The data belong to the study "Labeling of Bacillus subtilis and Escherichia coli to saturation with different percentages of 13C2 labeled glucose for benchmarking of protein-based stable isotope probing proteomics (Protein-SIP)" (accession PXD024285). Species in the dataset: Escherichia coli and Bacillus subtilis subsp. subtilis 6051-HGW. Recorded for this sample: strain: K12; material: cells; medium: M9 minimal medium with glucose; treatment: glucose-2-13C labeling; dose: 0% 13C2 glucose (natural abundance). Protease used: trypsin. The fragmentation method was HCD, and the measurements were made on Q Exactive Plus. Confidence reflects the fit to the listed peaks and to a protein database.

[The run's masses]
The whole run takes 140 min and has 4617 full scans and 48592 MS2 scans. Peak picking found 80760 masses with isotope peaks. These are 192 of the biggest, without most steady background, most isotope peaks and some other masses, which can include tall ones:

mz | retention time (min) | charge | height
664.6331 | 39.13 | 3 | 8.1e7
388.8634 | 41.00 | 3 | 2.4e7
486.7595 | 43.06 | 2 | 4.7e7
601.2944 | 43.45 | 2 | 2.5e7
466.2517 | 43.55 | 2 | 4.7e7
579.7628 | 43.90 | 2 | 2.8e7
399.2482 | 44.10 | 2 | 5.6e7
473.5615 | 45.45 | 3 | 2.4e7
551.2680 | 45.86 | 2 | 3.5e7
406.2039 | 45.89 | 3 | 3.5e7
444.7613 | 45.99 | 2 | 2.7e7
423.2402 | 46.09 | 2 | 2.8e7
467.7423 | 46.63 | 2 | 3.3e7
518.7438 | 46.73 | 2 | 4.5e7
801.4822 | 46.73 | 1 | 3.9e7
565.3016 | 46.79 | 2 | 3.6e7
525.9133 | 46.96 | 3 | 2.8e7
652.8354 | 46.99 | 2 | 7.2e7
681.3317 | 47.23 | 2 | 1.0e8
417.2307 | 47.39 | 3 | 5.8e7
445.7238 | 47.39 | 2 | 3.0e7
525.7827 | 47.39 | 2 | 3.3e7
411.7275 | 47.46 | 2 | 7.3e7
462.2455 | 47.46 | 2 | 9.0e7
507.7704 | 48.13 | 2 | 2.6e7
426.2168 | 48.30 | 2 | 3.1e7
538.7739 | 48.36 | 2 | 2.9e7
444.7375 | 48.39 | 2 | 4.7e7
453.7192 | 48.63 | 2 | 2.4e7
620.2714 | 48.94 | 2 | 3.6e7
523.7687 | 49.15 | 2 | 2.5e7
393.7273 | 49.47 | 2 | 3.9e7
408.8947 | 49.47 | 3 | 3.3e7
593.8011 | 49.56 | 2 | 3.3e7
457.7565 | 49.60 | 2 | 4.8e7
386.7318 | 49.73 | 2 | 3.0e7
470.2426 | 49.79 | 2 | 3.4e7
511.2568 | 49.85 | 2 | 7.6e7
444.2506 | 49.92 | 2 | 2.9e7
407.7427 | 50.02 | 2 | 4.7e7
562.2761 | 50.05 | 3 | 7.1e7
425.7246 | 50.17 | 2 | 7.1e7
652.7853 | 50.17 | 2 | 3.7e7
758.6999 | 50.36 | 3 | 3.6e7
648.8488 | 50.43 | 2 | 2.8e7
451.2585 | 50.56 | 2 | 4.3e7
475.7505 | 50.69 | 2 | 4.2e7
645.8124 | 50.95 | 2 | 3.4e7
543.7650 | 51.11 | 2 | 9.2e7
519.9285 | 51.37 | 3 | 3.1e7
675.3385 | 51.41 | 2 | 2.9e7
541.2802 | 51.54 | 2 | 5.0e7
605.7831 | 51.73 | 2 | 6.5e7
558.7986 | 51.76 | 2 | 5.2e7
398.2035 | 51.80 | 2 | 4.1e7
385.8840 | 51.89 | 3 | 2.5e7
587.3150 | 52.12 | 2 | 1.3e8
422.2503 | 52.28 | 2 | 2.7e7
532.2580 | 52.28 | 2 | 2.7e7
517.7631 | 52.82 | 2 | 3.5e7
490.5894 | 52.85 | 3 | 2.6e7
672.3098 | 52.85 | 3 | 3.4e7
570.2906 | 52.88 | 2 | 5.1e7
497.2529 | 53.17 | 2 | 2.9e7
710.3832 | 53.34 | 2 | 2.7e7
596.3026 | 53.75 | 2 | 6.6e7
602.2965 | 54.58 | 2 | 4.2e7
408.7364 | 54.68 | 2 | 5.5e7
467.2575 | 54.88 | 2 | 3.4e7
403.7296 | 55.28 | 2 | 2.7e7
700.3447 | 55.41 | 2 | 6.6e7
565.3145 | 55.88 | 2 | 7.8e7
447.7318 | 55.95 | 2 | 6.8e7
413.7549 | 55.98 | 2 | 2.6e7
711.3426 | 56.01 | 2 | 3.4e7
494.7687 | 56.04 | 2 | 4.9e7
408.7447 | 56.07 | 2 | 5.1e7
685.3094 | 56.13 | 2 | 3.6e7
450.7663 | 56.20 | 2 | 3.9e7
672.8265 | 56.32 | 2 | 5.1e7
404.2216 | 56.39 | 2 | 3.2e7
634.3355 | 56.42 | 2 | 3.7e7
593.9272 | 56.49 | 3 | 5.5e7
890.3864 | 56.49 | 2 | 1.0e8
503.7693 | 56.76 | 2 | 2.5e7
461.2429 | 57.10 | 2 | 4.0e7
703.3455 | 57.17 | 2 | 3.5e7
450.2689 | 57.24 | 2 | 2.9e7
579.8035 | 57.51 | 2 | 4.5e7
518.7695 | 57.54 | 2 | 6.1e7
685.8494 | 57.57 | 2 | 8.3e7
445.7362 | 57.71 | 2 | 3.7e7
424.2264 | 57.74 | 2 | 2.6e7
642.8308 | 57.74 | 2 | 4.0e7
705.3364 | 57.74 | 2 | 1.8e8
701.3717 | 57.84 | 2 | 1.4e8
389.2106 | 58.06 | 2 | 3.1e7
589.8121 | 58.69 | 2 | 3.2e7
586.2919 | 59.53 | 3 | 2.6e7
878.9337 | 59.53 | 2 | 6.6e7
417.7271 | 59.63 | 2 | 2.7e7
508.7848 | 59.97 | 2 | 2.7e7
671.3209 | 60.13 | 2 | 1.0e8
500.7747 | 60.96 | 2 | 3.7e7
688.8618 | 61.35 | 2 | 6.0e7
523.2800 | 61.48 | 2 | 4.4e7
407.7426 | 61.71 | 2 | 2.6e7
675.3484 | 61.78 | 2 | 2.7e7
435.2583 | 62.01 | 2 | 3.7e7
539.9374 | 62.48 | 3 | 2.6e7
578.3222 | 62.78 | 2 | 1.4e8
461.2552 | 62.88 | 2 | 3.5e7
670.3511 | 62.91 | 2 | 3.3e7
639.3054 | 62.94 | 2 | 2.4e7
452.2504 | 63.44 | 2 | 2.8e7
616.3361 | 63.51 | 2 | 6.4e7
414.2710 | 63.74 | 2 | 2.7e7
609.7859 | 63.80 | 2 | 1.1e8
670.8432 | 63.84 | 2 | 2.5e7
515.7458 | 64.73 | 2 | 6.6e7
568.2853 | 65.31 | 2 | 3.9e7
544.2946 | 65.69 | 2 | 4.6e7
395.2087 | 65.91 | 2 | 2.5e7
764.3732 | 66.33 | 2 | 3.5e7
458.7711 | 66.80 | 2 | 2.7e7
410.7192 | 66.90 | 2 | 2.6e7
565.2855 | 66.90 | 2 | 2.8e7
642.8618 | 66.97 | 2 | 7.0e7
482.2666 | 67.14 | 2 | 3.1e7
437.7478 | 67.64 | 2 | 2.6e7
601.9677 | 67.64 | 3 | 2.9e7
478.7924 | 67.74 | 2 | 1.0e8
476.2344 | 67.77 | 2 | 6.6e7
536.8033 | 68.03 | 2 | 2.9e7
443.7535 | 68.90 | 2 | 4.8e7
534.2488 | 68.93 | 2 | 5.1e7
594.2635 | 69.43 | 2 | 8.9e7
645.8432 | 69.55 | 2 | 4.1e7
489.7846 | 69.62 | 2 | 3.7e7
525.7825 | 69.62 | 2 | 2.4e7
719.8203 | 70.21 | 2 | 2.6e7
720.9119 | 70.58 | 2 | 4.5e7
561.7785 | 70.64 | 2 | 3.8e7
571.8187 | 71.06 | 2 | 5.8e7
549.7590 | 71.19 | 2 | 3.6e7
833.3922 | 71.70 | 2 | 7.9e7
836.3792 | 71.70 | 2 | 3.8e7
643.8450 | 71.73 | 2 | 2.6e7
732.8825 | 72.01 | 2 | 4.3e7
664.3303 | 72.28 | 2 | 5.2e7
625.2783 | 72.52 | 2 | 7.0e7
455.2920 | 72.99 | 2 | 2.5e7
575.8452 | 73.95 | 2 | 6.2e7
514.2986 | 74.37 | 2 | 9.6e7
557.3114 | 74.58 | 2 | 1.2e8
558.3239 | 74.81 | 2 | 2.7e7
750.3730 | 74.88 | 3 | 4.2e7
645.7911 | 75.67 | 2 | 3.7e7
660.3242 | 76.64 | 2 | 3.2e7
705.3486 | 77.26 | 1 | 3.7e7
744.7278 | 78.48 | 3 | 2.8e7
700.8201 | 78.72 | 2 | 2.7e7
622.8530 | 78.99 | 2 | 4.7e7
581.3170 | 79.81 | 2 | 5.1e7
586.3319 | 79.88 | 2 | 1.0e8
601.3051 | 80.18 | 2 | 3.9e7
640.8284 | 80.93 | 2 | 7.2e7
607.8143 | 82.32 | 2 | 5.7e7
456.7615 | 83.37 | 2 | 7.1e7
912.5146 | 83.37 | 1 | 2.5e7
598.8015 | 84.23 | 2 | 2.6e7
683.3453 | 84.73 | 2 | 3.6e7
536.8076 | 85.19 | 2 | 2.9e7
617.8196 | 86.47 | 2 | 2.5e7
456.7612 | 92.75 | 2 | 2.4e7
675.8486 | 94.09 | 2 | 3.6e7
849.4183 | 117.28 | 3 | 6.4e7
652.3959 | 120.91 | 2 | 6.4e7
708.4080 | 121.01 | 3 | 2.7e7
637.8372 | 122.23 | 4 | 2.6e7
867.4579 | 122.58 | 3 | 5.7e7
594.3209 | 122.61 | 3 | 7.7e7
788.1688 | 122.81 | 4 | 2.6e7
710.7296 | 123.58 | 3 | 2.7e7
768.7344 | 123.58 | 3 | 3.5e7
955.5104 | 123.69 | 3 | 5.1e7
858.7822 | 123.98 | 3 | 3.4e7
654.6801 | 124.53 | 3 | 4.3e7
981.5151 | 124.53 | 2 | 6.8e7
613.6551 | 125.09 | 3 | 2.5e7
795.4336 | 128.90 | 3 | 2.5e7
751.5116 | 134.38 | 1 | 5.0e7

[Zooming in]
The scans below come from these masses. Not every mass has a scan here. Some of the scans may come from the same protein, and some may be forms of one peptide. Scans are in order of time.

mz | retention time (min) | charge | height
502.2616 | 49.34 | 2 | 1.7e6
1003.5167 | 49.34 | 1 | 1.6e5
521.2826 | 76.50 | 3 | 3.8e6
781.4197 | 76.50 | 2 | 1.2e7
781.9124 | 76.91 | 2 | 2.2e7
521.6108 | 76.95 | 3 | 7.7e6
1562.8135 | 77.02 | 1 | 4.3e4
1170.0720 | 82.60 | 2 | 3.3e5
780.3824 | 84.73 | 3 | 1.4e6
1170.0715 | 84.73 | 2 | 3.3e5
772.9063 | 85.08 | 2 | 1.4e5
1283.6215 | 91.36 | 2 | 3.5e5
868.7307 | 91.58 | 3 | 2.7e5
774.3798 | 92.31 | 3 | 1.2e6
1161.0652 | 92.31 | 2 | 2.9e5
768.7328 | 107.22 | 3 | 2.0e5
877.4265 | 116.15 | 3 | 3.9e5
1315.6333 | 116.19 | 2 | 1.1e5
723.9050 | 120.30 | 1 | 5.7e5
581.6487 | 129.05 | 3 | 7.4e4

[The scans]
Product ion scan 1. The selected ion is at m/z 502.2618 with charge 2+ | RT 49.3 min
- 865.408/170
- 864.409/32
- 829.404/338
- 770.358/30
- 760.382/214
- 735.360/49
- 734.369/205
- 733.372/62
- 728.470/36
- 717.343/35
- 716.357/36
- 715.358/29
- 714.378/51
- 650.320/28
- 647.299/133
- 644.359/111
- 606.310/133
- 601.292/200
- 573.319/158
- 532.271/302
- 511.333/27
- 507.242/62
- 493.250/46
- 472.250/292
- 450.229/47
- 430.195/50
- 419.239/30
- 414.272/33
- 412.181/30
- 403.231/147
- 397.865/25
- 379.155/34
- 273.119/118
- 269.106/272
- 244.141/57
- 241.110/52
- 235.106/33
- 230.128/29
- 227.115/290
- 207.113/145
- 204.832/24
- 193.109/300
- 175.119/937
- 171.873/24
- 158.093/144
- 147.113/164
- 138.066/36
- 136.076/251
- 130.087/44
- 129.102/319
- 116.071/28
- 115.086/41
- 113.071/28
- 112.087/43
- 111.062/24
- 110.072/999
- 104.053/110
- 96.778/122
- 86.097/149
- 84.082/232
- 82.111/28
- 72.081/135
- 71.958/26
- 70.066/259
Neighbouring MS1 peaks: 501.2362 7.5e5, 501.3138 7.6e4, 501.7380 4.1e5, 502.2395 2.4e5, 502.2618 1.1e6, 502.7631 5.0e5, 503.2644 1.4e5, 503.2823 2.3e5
Shortlist:
1. SRLDEIDR 0.99
Source protein: Flagellin (fliC, P04949)
Annotated peaks: 175.119 y1; 403.231 y3; 532.271 y4; 647.299 y5; 760.382 y6; 244.141 b2; 472.250 b4; 601.292 b5; 714.378 b6; 829.404 b7; 158.093 y1-NH3; 273.119 y2-NH3; 450.229 y7-NH3(2+); 227.115 b2-NH3; 86.097 imm L/I; 112.087 imm R-NH3

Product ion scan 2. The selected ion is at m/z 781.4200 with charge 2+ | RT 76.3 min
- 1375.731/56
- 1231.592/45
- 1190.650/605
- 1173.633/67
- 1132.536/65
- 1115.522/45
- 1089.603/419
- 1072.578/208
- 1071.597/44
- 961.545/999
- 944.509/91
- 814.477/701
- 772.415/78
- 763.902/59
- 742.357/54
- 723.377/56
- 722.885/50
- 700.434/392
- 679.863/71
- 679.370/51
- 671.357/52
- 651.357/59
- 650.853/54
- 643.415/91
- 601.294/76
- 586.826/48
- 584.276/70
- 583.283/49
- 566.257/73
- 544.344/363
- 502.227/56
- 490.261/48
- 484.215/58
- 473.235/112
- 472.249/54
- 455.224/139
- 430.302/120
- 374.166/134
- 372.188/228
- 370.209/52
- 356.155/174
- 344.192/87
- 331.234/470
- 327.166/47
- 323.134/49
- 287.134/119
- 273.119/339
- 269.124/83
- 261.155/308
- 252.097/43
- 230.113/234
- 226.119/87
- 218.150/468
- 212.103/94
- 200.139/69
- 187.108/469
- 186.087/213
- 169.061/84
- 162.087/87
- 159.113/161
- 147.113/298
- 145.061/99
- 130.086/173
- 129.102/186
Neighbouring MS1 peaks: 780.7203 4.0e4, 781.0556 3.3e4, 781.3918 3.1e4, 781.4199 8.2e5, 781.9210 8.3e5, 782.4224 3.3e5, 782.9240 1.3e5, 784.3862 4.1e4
Shortlist:
1. VSGQTQFNGVNVLAK 0.99
Source protein: Flagellin (fliC, P04949)
Annotated peaks: 147.113 y1; 218.150 y2; 331.234 y3; 430.302 y4; 544.344 y5; 643.415 y6; 700.434 y7; 814.477 y8; 961.545 y9; 1089.603 y10; 1190.650 y11; 1375.731 y13; 187.108 b2; 372.188 b4; 473.235 b5; 601.294 b6; 1132.536 b11; 129.102 y1-H2O; 130.086 y1-NH3; 200.139 y2-H2O; 1072.578 y10-NH3; 1173.633 y11-NH3; 586.826 y11-H2O(2+); 650.853 y12-H2O(2+); 679.370 y13-H2O(2+); 722.885 y14-H2O(2+); 723.377 y14-NH3(2+); 226.119 b3-H2O; 455.224 b5-H2O; 583.283 b6-H2O; 159.113 a2; 344.192 a4; 772.415 prec-H2O(2+); 145.061 internal SG; 186.087 internal GQ; 212.103 internal QT-H2O; 230.113 internal QT; 269.124 internal GQT-H2O; 273.119 internal SGQ; 287.134 internal GQT; 370.209 internal GVNV; 374.166 internal SGQT; 651.357 y12-H2O(2+) iso1

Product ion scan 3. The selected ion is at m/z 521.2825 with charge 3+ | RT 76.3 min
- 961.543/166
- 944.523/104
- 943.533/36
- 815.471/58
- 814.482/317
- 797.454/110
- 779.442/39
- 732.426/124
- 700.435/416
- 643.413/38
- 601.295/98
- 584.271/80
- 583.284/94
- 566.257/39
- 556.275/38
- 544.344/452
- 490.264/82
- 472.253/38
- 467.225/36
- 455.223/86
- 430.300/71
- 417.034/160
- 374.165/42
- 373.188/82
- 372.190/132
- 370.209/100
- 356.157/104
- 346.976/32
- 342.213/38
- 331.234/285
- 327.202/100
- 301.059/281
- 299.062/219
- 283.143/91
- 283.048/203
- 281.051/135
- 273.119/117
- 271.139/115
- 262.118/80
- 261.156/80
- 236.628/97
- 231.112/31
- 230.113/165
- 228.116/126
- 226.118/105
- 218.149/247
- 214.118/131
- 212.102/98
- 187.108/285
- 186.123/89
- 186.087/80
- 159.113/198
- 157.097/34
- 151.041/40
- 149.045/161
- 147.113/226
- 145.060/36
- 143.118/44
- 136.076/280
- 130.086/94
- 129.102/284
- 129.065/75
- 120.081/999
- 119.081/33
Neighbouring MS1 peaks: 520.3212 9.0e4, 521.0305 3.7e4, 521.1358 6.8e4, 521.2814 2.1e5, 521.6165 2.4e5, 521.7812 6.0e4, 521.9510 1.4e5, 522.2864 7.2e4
Same neutral mass as scan 2, in a different charge state and at about the same time. Shared peaks include that scan's y2, y3, y4, y5, y6, y7, y8 and y9.
Shortlist:
1. VSGQTQFNGVNVLAK 0.99
Source protein: Flagellin (fliC, P04949)
Annotated peaks: 147.113 y1; 218.149 y2; 331.234 y3; 430.300 y4; 544.344 y5; 643.413 y6; 700.435 y7; 814.482 y8; 961.543 y9; 187.108 b2; 372.190 b4; 601.295 b6; 129.102 y1-H2O; 130.086 y1-NH3; 797.454 y8-NH3; 944.523 y9-NH3; 226.118 b3-H2O; 455.223 b5-H2O; 583.284 b6-H2O; 584.271 b6-NH3; 159.113 a2; 145.060 internal SG; 157.097 internal GV; 186.087 internal GQ; 186.123 internal VN-CO; 212.102 internal QT-H2O; 214.118 internal VN; 230.113 internal QT; 262.118 internal FN; 271.139 internal NGV; 273.119 internal SGQ; 327.202 internal NVL; 370.209 internal GVNV; 374.165 internal SGQT; 120.081 imm F

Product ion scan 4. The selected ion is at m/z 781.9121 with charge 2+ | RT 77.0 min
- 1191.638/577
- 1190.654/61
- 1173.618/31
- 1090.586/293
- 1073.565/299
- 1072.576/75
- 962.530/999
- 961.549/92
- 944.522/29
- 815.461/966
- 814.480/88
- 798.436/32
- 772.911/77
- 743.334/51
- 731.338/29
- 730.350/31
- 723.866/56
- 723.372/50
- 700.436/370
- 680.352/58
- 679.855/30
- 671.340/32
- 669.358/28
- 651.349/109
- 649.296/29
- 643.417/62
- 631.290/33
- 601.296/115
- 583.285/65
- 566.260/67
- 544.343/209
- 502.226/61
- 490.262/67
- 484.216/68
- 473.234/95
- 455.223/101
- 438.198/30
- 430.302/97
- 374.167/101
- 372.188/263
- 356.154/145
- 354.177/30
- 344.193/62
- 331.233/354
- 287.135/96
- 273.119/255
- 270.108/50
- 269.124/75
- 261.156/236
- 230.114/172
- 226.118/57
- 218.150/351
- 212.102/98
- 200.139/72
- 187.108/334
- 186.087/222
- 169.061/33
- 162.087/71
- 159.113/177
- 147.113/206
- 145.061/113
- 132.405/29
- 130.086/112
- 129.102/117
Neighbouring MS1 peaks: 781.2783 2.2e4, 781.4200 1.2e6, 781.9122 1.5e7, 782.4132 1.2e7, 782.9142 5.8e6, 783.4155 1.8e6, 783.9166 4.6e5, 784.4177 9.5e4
Against scan 3, the neutral mass is about 0.98 Da heavier. Recurring here: that scan's b6, y1, y2, y3, y4, y5, y6 and y7. Shifted by that mass: scan 3's y8 to 815.461, y9 to 962.530.
Shortlist:
1. VSGQTQFN[+0.9840]GVNVLAK 0.99
Source protein: Flagellin (fliC, P04949)
Annotated peaks: 147.113 y1; 218.150 y2; 331.233 y3; 430.302 y4; 544.343 y5; 643.417 y6; 700.436 y7; 815.461 y8; 962.530 y9; 1090.586 y10; 1191.638 y11; 187.108 b2; 372.188 b4; 473.234 b5; 601.296 b6; 129.102 y1-H2O; 130.086 y1-NH3; 200.139 y2-H2O; 798.436 y8-NH3; 1073.565 y10-NH3; 1173.618 y11-H2O; 651.349 y12-H2O(2+); 679.855 y13-H2O(2+); 680.352 y13-NH3(2+); 723.372 y14-H2O(2+); 723.866 y14-NH3(2+); 226.118 b3-H2O; 354.177 b4-H2O; 455.223 b5-H2O; 583.285 b6-H2O; 730.350 b7-H2O; 731.338 b7-NH3; 159.113 a2; 344.193 a4; 772.911 prec-H2O(2+); 145.061 internal SG; 186.087 internal GQ; 212.102 internal QT-H2O; 230.114 internal QT; 269.124 internal GQT-H2O; 273.119 internal SGQ; 287.135 internal GQT; 374.167 internal SGQT

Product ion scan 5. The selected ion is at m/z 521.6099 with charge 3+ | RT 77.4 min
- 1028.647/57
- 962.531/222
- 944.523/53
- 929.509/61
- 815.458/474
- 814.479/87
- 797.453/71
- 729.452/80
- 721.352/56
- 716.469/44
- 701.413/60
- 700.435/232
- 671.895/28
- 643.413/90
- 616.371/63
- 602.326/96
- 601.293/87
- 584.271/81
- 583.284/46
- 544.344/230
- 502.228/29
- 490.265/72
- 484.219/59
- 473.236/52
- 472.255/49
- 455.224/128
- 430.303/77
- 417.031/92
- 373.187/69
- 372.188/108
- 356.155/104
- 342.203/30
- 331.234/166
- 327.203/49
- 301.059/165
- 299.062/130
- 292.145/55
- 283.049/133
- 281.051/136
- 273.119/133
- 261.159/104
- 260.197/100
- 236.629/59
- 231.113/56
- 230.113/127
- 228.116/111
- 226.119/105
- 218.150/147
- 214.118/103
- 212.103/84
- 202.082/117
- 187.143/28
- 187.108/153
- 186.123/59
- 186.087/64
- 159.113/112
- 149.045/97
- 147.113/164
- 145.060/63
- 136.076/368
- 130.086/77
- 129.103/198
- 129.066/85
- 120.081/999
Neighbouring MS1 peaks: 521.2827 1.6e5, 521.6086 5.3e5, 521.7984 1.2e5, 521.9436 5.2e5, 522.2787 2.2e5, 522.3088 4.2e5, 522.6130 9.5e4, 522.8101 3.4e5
The same neutral mass as scan 4, at another charge and at about the same time. The peaks in common include scan 4's y2, y3, y4, y5, y6, y7, y8 and y9.
Shortlist:
1. VSGQTQFN[+0.9840]GVNVLAK 0.98
Source protein: Flagellin (fliC, P04949)
Annotated peaks: 147.113 y1; 218.150 y2; 331.234 y3; 430.303 y4; 544.344 y5; 643.413 y6; 700.435 y7; 815.458 y8; 962.531 y9; 187.108 b2; 372.188 b4; 473.236 b5; 601.293 b6; 129.103 y1-H2O; 130.086 y1-NH3; 226.119 b3-H2O; 455.224 b5-H2O; 583.284 b6-H2O; 584.271 b6-NH3; 159.113 a2; 145.060 internal SG; 186.087 internal GQ; 186.123 internal VN-CO; 212.103 internal QT-H2O; 214.118 internal VN; 230.113 internal QT; 273.119 internal SGQ; 327.203 internal NVL; 120.081 imm F

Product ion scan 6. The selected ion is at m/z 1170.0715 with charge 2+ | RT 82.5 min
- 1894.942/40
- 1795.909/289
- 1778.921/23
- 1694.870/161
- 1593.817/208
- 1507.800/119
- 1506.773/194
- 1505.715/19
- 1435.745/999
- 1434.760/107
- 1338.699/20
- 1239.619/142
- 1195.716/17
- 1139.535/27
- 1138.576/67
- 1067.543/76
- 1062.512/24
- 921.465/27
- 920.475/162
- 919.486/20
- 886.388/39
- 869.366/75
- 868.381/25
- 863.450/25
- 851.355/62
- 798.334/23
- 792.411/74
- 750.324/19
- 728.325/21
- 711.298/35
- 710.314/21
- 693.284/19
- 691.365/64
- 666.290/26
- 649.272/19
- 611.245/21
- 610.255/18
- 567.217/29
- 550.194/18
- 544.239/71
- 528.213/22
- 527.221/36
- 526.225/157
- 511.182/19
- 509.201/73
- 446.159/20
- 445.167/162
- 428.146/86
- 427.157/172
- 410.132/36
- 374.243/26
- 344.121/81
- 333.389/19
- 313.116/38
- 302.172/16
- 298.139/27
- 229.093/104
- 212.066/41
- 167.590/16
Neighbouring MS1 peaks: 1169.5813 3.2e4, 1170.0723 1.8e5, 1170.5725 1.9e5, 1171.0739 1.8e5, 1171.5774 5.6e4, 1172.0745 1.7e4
Shortlist:
1. NNDTVTTSAPVTAFGATTTN[+0.9840]NIK 0.85
2. NNDTVTTSAPVTAFGATTTNN[+0.9840]IK 0.05
The site of the modification is ambiguous.
Source protein: Flagellin (fliC, P04949)
Annotated peaks (top candidate): 374.243 y3; 691.365 y6; 792.411 y7; 863.450 y8; 920.475 y9; 1067.543 y10; 1138.576 y11; 1239.619 y12; 1338.699 y13; 1435.745 y14; 1506.773 y15; 1593.817 y16; 1694.870 y17; 1795.909 y18; 229.093 b2; 344.121 b3; 445.167 b4; 544.239 b5; 212.066 b2-NH3; 427.157 b4-H2O; 428.146 b4-NH3; 526.225 b5-H2O; 728.325 b7-H2O; 886.388 b9-H2O; 302.172 internal TVT

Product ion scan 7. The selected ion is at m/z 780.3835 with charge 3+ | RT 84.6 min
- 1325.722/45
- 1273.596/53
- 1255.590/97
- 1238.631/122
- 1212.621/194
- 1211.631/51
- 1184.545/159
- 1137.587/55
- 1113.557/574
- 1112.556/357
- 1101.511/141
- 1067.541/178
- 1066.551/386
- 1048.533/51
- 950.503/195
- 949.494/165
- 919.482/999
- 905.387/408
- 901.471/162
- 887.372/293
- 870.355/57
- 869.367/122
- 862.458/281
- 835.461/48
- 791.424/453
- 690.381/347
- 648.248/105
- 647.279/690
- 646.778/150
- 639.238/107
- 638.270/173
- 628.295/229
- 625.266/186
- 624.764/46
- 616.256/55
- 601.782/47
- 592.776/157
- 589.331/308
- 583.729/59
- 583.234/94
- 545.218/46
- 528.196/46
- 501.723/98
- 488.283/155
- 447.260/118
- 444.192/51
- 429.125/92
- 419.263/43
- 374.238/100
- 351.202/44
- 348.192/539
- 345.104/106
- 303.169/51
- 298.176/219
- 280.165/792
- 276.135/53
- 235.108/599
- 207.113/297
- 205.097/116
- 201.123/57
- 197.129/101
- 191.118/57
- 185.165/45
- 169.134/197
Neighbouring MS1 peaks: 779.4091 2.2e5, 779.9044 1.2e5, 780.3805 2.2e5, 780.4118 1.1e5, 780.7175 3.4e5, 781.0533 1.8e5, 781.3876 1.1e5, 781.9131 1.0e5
Shortlist:
1. NN[+0.9840]DTVTTSAPVTAFGATTTNNIK 0.70
2. N[+0.9840]NDTVTTSAPVTAFGATTTNNIK 0.30
The site of the modification is ambiguous.
Source protein: Flagellin (fliC, P04949)
Annotated peaks (top candidate): 374.238 y3; 488.283 y4; 589.331 y5; 690.381 y6; 791.424 y7; 862.458 y8; 919.482 y9; 1066.551 y10; 1137.587 y11; 1238.631 y12; 345.104 b3; 545.218 b5; 905.387 b9; 1101.511 b11; 1273.596 b13; 901.471 y9-H2O; 1048.533 y10-H2O; 429.125 b4-NH3; 528.196 b5-NH3; 887.372 b9-H2O; 1184.545 b12-H2O; 1255.590 b13-H2O; 276.135 internal AFG; 280.165 internal PVT-H2O; 298.176 internal PVT

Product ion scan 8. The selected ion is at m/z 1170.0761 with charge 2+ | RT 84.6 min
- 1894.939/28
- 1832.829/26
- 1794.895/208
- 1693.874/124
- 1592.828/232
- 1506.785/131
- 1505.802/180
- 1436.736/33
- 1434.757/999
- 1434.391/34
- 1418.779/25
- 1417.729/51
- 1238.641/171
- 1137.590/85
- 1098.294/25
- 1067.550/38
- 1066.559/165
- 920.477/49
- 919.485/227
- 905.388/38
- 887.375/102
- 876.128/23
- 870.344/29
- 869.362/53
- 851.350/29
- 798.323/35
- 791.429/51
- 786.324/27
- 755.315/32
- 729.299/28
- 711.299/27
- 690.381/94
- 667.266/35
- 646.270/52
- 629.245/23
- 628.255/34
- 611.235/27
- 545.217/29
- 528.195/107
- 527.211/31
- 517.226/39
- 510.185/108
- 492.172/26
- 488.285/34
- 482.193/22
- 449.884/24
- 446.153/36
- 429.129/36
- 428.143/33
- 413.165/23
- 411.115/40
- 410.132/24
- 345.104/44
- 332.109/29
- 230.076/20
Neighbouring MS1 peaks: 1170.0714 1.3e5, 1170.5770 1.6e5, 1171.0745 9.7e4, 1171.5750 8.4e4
Shortlist:
1. NN[+0.9840]DTVTTSAPVTAFGATTTNNIK 0.75
2. N[+0.9840]NDTVTTSAPVTAFGATTTNNIK 0.25
The site of the modification is ambiguous.
Source protein: Flagellin (fliC, P04949)
Annotated peaks (top candidate): 488.285 y4; 690.381 y6; 791.429 y7; 919.485 y9; 1066.559 y10; 1137.590 y11; 1238.641 y12; 1434.757 y14; 1505.802 y15; 1592.828 y16; 1693.874 y17; 230.076 b2; 345.104 b3; 446.153 b4; 545.217 b5; 646.270 b6; 905.388 b9; 1417.729 y14-NH3; 428.143 b4-H2O; 429.129 b4-NH3; 527.211 b5-H2O; 528.195 b5-NH3; 628.255 b6-H2O; 629.245 b6-NH3; 729.299 b7-H2O; 887.375 b9-H2O; 517.226 a5; 332.109 internal N[+0.9840]DT

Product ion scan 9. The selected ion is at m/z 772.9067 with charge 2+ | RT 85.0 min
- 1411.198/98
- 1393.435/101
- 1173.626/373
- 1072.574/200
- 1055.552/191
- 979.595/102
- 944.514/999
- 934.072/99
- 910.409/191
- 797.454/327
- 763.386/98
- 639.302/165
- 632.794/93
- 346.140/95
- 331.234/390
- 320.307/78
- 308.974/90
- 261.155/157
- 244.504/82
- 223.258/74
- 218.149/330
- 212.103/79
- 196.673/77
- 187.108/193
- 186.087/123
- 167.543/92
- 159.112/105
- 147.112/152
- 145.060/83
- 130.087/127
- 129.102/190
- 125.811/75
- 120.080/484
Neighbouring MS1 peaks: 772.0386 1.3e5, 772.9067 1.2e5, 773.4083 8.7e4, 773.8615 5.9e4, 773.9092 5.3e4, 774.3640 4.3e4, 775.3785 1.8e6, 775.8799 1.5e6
Shortlist:
1. VSGQTQFN[-17.0265]GVNVLAK 0.35
2. VSGQTQFNGVN[-17.0265]VLAK 0.35
3. something else 0.30
The site of the modification is ambiguous.
Source protein: Flagellin (fliC, P04949), if the peptide is right
Annotated peaks (top candidate): 147.112 y1; 218.149 y2; 331.234 y3; 797.454 y8; 944.514 y9; 1072.574 y10; 1173.626 y11; 187.108 b2; 129.102 y1-H2O; 130.087 y1-NH3; 1055.552 y10-NH3; 159.112 a2; 145.060 internal SG; 186.087 internal GQ; 120.080 imm F

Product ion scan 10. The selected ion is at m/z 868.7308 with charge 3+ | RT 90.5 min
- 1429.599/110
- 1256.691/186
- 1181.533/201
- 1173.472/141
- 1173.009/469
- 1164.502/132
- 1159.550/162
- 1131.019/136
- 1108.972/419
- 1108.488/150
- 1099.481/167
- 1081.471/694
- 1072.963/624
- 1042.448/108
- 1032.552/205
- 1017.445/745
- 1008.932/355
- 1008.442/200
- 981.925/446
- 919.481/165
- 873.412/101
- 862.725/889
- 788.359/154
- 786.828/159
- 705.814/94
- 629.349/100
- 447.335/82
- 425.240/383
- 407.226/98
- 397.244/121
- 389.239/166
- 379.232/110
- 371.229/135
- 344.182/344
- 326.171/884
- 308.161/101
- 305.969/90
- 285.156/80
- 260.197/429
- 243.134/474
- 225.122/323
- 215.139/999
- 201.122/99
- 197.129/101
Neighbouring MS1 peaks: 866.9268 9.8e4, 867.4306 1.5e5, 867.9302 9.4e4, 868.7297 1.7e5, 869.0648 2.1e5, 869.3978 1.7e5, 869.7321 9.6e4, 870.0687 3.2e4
Shortlist:
1. ELTVQATTGTNSESDLSSIQDEIK, carrying a calcium ion in place of two protons (+37.947 Da) at an undetermined site 0.40
2. something else 0.60
Source protein: Flagellin (fliC, P04949), if the peptide is right
Annotated peaks: 260.197 y2; 389.239 y3; 919.481 y8; 1032.552 y9; 981.925 y18(2+); 1017.445 y19(2+); 1081.471 y20(2+); 1131.019 y21(2+); 1181.533 y22(2+); 243.134 b2; 344.182 b3; 371.229 y3-H2O; 1008.442 y19-H2O(2+); 1008.932 y19-NH3(2+); 1072.963 y20-NH3(2+); 1173.009 y22-NH3(2+); 225.122 b2-H2O; 326.171 b3-H2O; 425.240 b4-H2O; 215.139 a2; 862.725 prec-H2O(3+); 201.122 internal TV

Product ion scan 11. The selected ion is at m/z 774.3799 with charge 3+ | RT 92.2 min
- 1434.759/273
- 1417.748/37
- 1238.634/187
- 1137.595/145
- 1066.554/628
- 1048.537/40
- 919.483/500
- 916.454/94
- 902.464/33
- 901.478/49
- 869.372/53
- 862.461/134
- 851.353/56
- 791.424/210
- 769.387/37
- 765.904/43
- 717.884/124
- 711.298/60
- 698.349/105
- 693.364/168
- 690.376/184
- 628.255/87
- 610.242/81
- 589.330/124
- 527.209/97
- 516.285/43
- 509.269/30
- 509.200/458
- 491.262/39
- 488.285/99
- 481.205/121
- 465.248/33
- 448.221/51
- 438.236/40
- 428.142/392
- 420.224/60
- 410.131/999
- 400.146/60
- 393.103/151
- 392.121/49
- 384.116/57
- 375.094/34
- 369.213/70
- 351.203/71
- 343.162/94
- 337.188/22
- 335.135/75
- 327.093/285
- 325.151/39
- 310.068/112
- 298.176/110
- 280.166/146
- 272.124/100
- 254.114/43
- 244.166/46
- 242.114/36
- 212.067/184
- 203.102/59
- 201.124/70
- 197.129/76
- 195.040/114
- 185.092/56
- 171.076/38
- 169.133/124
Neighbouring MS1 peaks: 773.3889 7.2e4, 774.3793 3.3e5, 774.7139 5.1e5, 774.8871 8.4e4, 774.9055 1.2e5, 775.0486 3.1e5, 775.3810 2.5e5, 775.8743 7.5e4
Shortlist:
1. N[-17.0265]NDTVTTSAPVTAFGATTTNNIK 0.35
2. NN[-17.0265]DTVTTSAPVTAFGATTTNNIK 0.35
3. something else 0.30
The site of the modification is ambiguous.
Source protein: Flagellin (fliC, P04949), if the peptide is right
Annotated peaks (top candidate): 488.285 y4; 589.330 y5; 690.376 y6; 791.424 y7; 862.461 y8; 919.483 y9; 1066.554 y10; 1137.595 y11; 1238.634 y12; 1434.759 y14; 717.884 y14(2+); 212.067 b2; 327.093 b3; 428.142 b4; 527.209 b5; 628.255 b6; 901.478 y9-H2O; 902.464 y9-NH3; 1048.537 y10-H2O; 195.040 b2-NH3; 310.068 b3-NH3; 410.131 b4-H2O; 509.200 b5-H2O; 610.242 b6-H2O; 711.298 b7-H2O; 869.372 b9-H2O; 400.146 a4; 169.133 internal PV-CO; 185.092 internal TT-H2O; 197.129 internal PV; 201.124 internal TV; 203.102 internal TT; 280.166 internal PVT-H2O; 298.176 internal PVT; 369.213 internal APVT; 516.285 internal PVTAF

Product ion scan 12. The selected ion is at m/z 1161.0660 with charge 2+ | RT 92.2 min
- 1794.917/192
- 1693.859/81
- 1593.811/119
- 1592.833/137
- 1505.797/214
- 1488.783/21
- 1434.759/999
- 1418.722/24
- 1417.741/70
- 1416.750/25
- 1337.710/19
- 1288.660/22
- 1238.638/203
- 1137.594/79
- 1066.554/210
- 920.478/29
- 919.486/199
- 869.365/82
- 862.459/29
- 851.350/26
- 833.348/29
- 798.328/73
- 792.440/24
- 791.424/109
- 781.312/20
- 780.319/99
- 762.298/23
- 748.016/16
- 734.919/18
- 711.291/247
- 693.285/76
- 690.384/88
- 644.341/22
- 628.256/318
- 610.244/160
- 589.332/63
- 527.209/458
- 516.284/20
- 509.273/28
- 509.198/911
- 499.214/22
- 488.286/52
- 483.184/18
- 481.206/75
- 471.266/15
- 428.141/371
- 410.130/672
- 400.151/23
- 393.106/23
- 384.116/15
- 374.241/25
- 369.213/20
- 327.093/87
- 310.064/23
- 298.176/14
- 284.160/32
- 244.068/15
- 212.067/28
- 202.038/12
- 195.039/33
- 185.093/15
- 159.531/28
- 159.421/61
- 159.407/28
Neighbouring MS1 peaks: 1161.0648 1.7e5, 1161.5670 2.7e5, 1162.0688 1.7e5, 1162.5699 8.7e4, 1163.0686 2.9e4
Shortlist:
1. N[-17.0265]NDTVTTSAPVTAFGATTTNNIK 0.35
2. NN[-17.0265]DTVTTSAPVTAFGATTTNNIK 0.35
3. something else 0.30
The site of the modification is ambiguous.
Source protein: Flagellin (fliC, P04949), if the peptide is right
Annotated peaks (top candidate): 374.241 y3; 488.286 y4; 589.332 y5; 690.384 y6; 791.424 y7; 862.459 y8; 919.486 y9; 1066.554 y10; 1137.594 y11; 1238.638 y12; 1337.710 y13; 1434.759 y14; 1505.797 y15; 1592.833 y16; 1693.859 y17; 1794.917 y18; 212.067 b2; 327.093 b3; 428.141 b4; 527.209 b5; 628.256 b6; 1416.750 y14-H2O; 1417.741 y14-NH3; 1488.783 y15-NH3; 195.039 b2-NH3; 310.064 b3-NH3; 410.130 b4-H2O; 509.198 b5-H2O; 610.244 b6-H2O; 711.291 b7-H2O; 798.328 b8-H2O; 869.365 b9-H2O; 499.214 a5; 298.176 internal PVT; 369.213 internal APVT; 516.284 internal PVTAF

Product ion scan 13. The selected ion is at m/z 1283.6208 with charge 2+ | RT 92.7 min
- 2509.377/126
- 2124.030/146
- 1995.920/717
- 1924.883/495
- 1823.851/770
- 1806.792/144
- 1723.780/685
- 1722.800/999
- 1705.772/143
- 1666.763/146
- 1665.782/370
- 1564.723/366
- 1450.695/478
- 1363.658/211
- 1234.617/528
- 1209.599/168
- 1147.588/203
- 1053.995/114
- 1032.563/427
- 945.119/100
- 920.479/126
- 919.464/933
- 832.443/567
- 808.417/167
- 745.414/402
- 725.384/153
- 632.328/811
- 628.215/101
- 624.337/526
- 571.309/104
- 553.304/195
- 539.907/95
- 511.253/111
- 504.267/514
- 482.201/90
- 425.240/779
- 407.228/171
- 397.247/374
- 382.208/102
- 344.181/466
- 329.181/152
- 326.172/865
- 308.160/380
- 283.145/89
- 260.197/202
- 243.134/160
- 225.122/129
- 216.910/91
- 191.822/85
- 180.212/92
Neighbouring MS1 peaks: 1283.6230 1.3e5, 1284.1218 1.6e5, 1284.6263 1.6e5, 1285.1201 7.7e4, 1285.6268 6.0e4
Shortlist:
1. ELTVQATTGTNSESDLSSIQDEIK 0.99
Source protein: Flagellin (fliC, P04949)
Annotated peaks: 260.197 y2; 504.267 y4; 632.328 y5; 745.414 y6; 832.443 y7; 919.464 y8; 1032.563 y9; 1147.588 y10; 1234.617 y11; 1363.658 y12; 1450.695 y13; 1564.723 y14; 1665.782 y15; 1722.800 y16; 1823.851 y17; 1924.883 y18; 1995.920 y19; 243.134 b2; 344.181 b3; 571.309 b5; 1705.772 y16-NH3; 1053.995 y20-NH3(2+); 225.122 b2-H2O; 326.172 b3-H2O; 425.240 b4-H2O; 553.304 b5-H2O; 624.337 b6-H2O; 725.384 b7-H2O; 329.181 internal TVQ

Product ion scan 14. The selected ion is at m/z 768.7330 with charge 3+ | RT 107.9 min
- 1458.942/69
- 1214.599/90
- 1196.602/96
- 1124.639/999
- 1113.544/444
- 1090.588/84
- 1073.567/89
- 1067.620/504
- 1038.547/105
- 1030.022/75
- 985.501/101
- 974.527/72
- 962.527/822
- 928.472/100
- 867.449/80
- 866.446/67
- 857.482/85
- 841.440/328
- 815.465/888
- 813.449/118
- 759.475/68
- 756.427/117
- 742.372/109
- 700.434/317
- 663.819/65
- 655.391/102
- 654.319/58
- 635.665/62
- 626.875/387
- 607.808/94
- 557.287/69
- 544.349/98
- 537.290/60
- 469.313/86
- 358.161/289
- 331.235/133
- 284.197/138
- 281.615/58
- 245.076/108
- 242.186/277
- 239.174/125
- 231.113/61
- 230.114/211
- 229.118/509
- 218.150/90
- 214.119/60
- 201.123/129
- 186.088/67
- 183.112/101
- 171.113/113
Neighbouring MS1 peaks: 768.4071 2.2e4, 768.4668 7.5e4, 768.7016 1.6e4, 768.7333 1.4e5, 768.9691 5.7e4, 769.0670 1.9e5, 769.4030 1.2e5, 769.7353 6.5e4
Relative to scan 4, the neutral mass is about 741.37 Da heavier. Recurring here: that scan's y2, y3, y5, y7, y8, y9 and y10. Moved by the same mass: that scan's b2 to 928.472 (b8 here), b4 to 1113.544 (b10 here), b5 to 1214.599 (b11 here).
Shortlist:
1. LDEIDRVSGQTQFN[+0.9840]GVNVLAK 0.99
Source protein: Flagellin (fliC, P04949)
Annotated peaks: 218.150 y2; 331.235 y3; 544.349 y5; 700.434 y7; 815.465 y8; 962.527 y9; 1090.588 y10; 1038.547 y19(2+); 229.118 b2; 358.161 b3; 742.372 b6; 841.440 b7; 928.472 b8; 985.501 b9; 1113.544 b10; 557.287 b10(2+); 1214.599 b11; 607.808 b11(2+); 1073.567 y10-NH3; 537.290 y10-NH3(2+); 1030.022 y19-NH3(2+); 1196.602 b11-H2O; 201.123 a2; 813.449 a7; 186.088 internal GQ; 214.119 internal VN; 230.114 internal QT; 245.076 internal DE; 284.197 internal VLA

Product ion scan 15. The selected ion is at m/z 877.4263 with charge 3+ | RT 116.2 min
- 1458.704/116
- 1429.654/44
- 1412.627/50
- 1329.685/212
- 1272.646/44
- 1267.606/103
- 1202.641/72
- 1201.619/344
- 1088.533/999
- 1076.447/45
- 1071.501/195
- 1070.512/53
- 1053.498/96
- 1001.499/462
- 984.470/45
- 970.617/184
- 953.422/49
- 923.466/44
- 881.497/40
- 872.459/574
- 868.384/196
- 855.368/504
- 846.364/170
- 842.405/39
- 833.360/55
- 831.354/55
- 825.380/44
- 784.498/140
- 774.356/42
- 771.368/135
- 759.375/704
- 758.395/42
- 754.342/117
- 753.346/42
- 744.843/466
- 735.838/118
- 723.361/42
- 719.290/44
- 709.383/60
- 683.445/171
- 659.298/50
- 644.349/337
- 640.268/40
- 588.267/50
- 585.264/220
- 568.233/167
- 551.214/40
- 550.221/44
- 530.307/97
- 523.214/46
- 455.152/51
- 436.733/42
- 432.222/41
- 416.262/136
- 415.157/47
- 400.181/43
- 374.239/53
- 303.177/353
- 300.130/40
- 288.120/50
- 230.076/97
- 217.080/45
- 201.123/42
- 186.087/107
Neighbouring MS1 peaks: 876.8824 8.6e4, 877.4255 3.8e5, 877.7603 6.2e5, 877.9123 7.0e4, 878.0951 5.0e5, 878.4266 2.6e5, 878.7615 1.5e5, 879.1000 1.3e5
Shortlist:
1. NANDGISVAQTTEGALSEIN[+0.9840]NNLQR 0.98
Source protein: Flagellin (fliC, P04949)
Annotated peaks: 303.177 y2; 416.262 y3; 530.307 y4; 644.349 y5; 759.375 y6; 872.459 y7; 436.733 y7(2+); 1001.499 y8; 1088.533 y9; 1201.619 y10; 1272.646 y11; 1329.685 y12; 1458.704 y13; 186.087 b2; 300.130 b3; 415.157 b4; 585.264 b6; 771.368 b8; 842.405 b9; 1071.501 b11; 1429.654 b15; 984.470 y8-NH3; 1070.512 y9-H2O; 455.152 b5-NH3; 568.233 b6-NH3; 753.346 b8-H2O; 754.342 b8-NH3; 825.380 b9-NH3; 953.422 b10-NH3; 1053.498 b11-H2O; 1412.627 b15-NH3; 201.123 internal IS; 217.080 internal SE; 230.076 internal ND; 288.120 internal TEG; 400.181 internal NDGI

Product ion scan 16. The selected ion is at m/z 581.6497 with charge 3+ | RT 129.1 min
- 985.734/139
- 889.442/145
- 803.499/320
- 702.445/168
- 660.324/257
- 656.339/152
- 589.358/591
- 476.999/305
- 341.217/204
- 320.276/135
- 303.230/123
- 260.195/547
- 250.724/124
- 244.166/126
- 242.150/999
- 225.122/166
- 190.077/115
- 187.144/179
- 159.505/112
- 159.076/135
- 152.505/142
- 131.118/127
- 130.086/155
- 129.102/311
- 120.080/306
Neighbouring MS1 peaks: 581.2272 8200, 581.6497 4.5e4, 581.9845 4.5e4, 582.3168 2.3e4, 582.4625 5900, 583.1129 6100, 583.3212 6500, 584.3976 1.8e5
Shortlist:
1. IQVGANDNQTITIDLK 0.90
Source protein: Flagellin (fliC, P04949)
Annotated peaks: 260.195 y2; 589.358 y5; 702.445 y6; 803.499 y7; 242.150 b2; 341.217 b3; 129.102 y1-H2O; 130.086 y1-NH3; 225.122 b2-NH3

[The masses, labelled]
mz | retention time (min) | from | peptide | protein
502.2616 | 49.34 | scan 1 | SRLDEIDR | fliC
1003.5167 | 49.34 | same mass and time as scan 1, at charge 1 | SRLDEIDR | fliC
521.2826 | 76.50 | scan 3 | VSGQTQFNGVNVLAK | fliC
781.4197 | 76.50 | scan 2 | VSGQTQFNGVNVLAK | fliC
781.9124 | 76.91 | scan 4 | VSGQTQFN[+0.9840]GVNVLAK | fliC
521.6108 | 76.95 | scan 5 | VSGQTQFN[+0.9840]GVNVLAK | fliC
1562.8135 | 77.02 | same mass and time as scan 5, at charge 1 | VSGQTQFN[+0.9840]GVNVLAK | fliC
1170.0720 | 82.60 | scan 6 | NNDTVTTSAPVTAFGATTTN[+0.9840]NIK (site uncertain) | fliC
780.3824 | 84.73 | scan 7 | NN[+0.9840]DTVTTSAPVTAFGATTTNNIK (site uncertain) | fliC
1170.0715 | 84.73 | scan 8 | NN[+0.9840]DTVTTSAPVTAFGATTTNNIK (site uncertain) | fliC
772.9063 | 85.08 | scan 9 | VSGQTQFN[-17.0265]GVNVLAK (only a guess) | fliC, if the peptide is right
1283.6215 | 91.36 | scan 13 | ELTVQATTGTNSESDLSSIQDEIK | fliC
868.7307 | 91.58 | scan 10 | ELTVQATTGTNSESDLSSIQDEIK, carrying a calcium ion in place of two protons (+37.947 Da) at an undetermined site (only a guess) | fliC, if the peptide is right
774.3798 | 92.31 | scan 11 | N[-17.0265]NDTVTTSAPVTAFGATTTNNIK (only a guess) | fliC, if the peptide is right
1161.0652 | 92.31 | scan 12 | N[-17.0265]NDTVTTSAPVTAFGATTTNNIK (only a guess) | fliC, if the peptide is right
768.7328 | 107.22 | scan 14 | LDEIDRVSGQTQFN[+0.9840]GVNVLAK | fliC
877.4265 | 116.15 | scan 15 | NANDGISVAQTTEGALSEIN[+0.9840]NNLQR | fliC
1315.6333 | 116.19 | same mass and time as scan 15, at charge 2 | NANDGISVAQTTEGALSEIN[+0.9840]NNLQR | fliC
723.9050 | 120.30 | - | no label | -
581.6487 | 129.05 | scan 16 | IQVGANDNQTITIDLK | fliC

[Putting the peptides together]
- Scans 1, 2, 3, 4, 5, 6, 7, 8, 13, 14, 15 and 16: 7 peptides of Flagellin (fliC, P04949). These scans cover residues 67-91, 94-140, 146-161 and 177-199 of its 498 residues. Scans 9, 10, 11 and 12 may belong here too.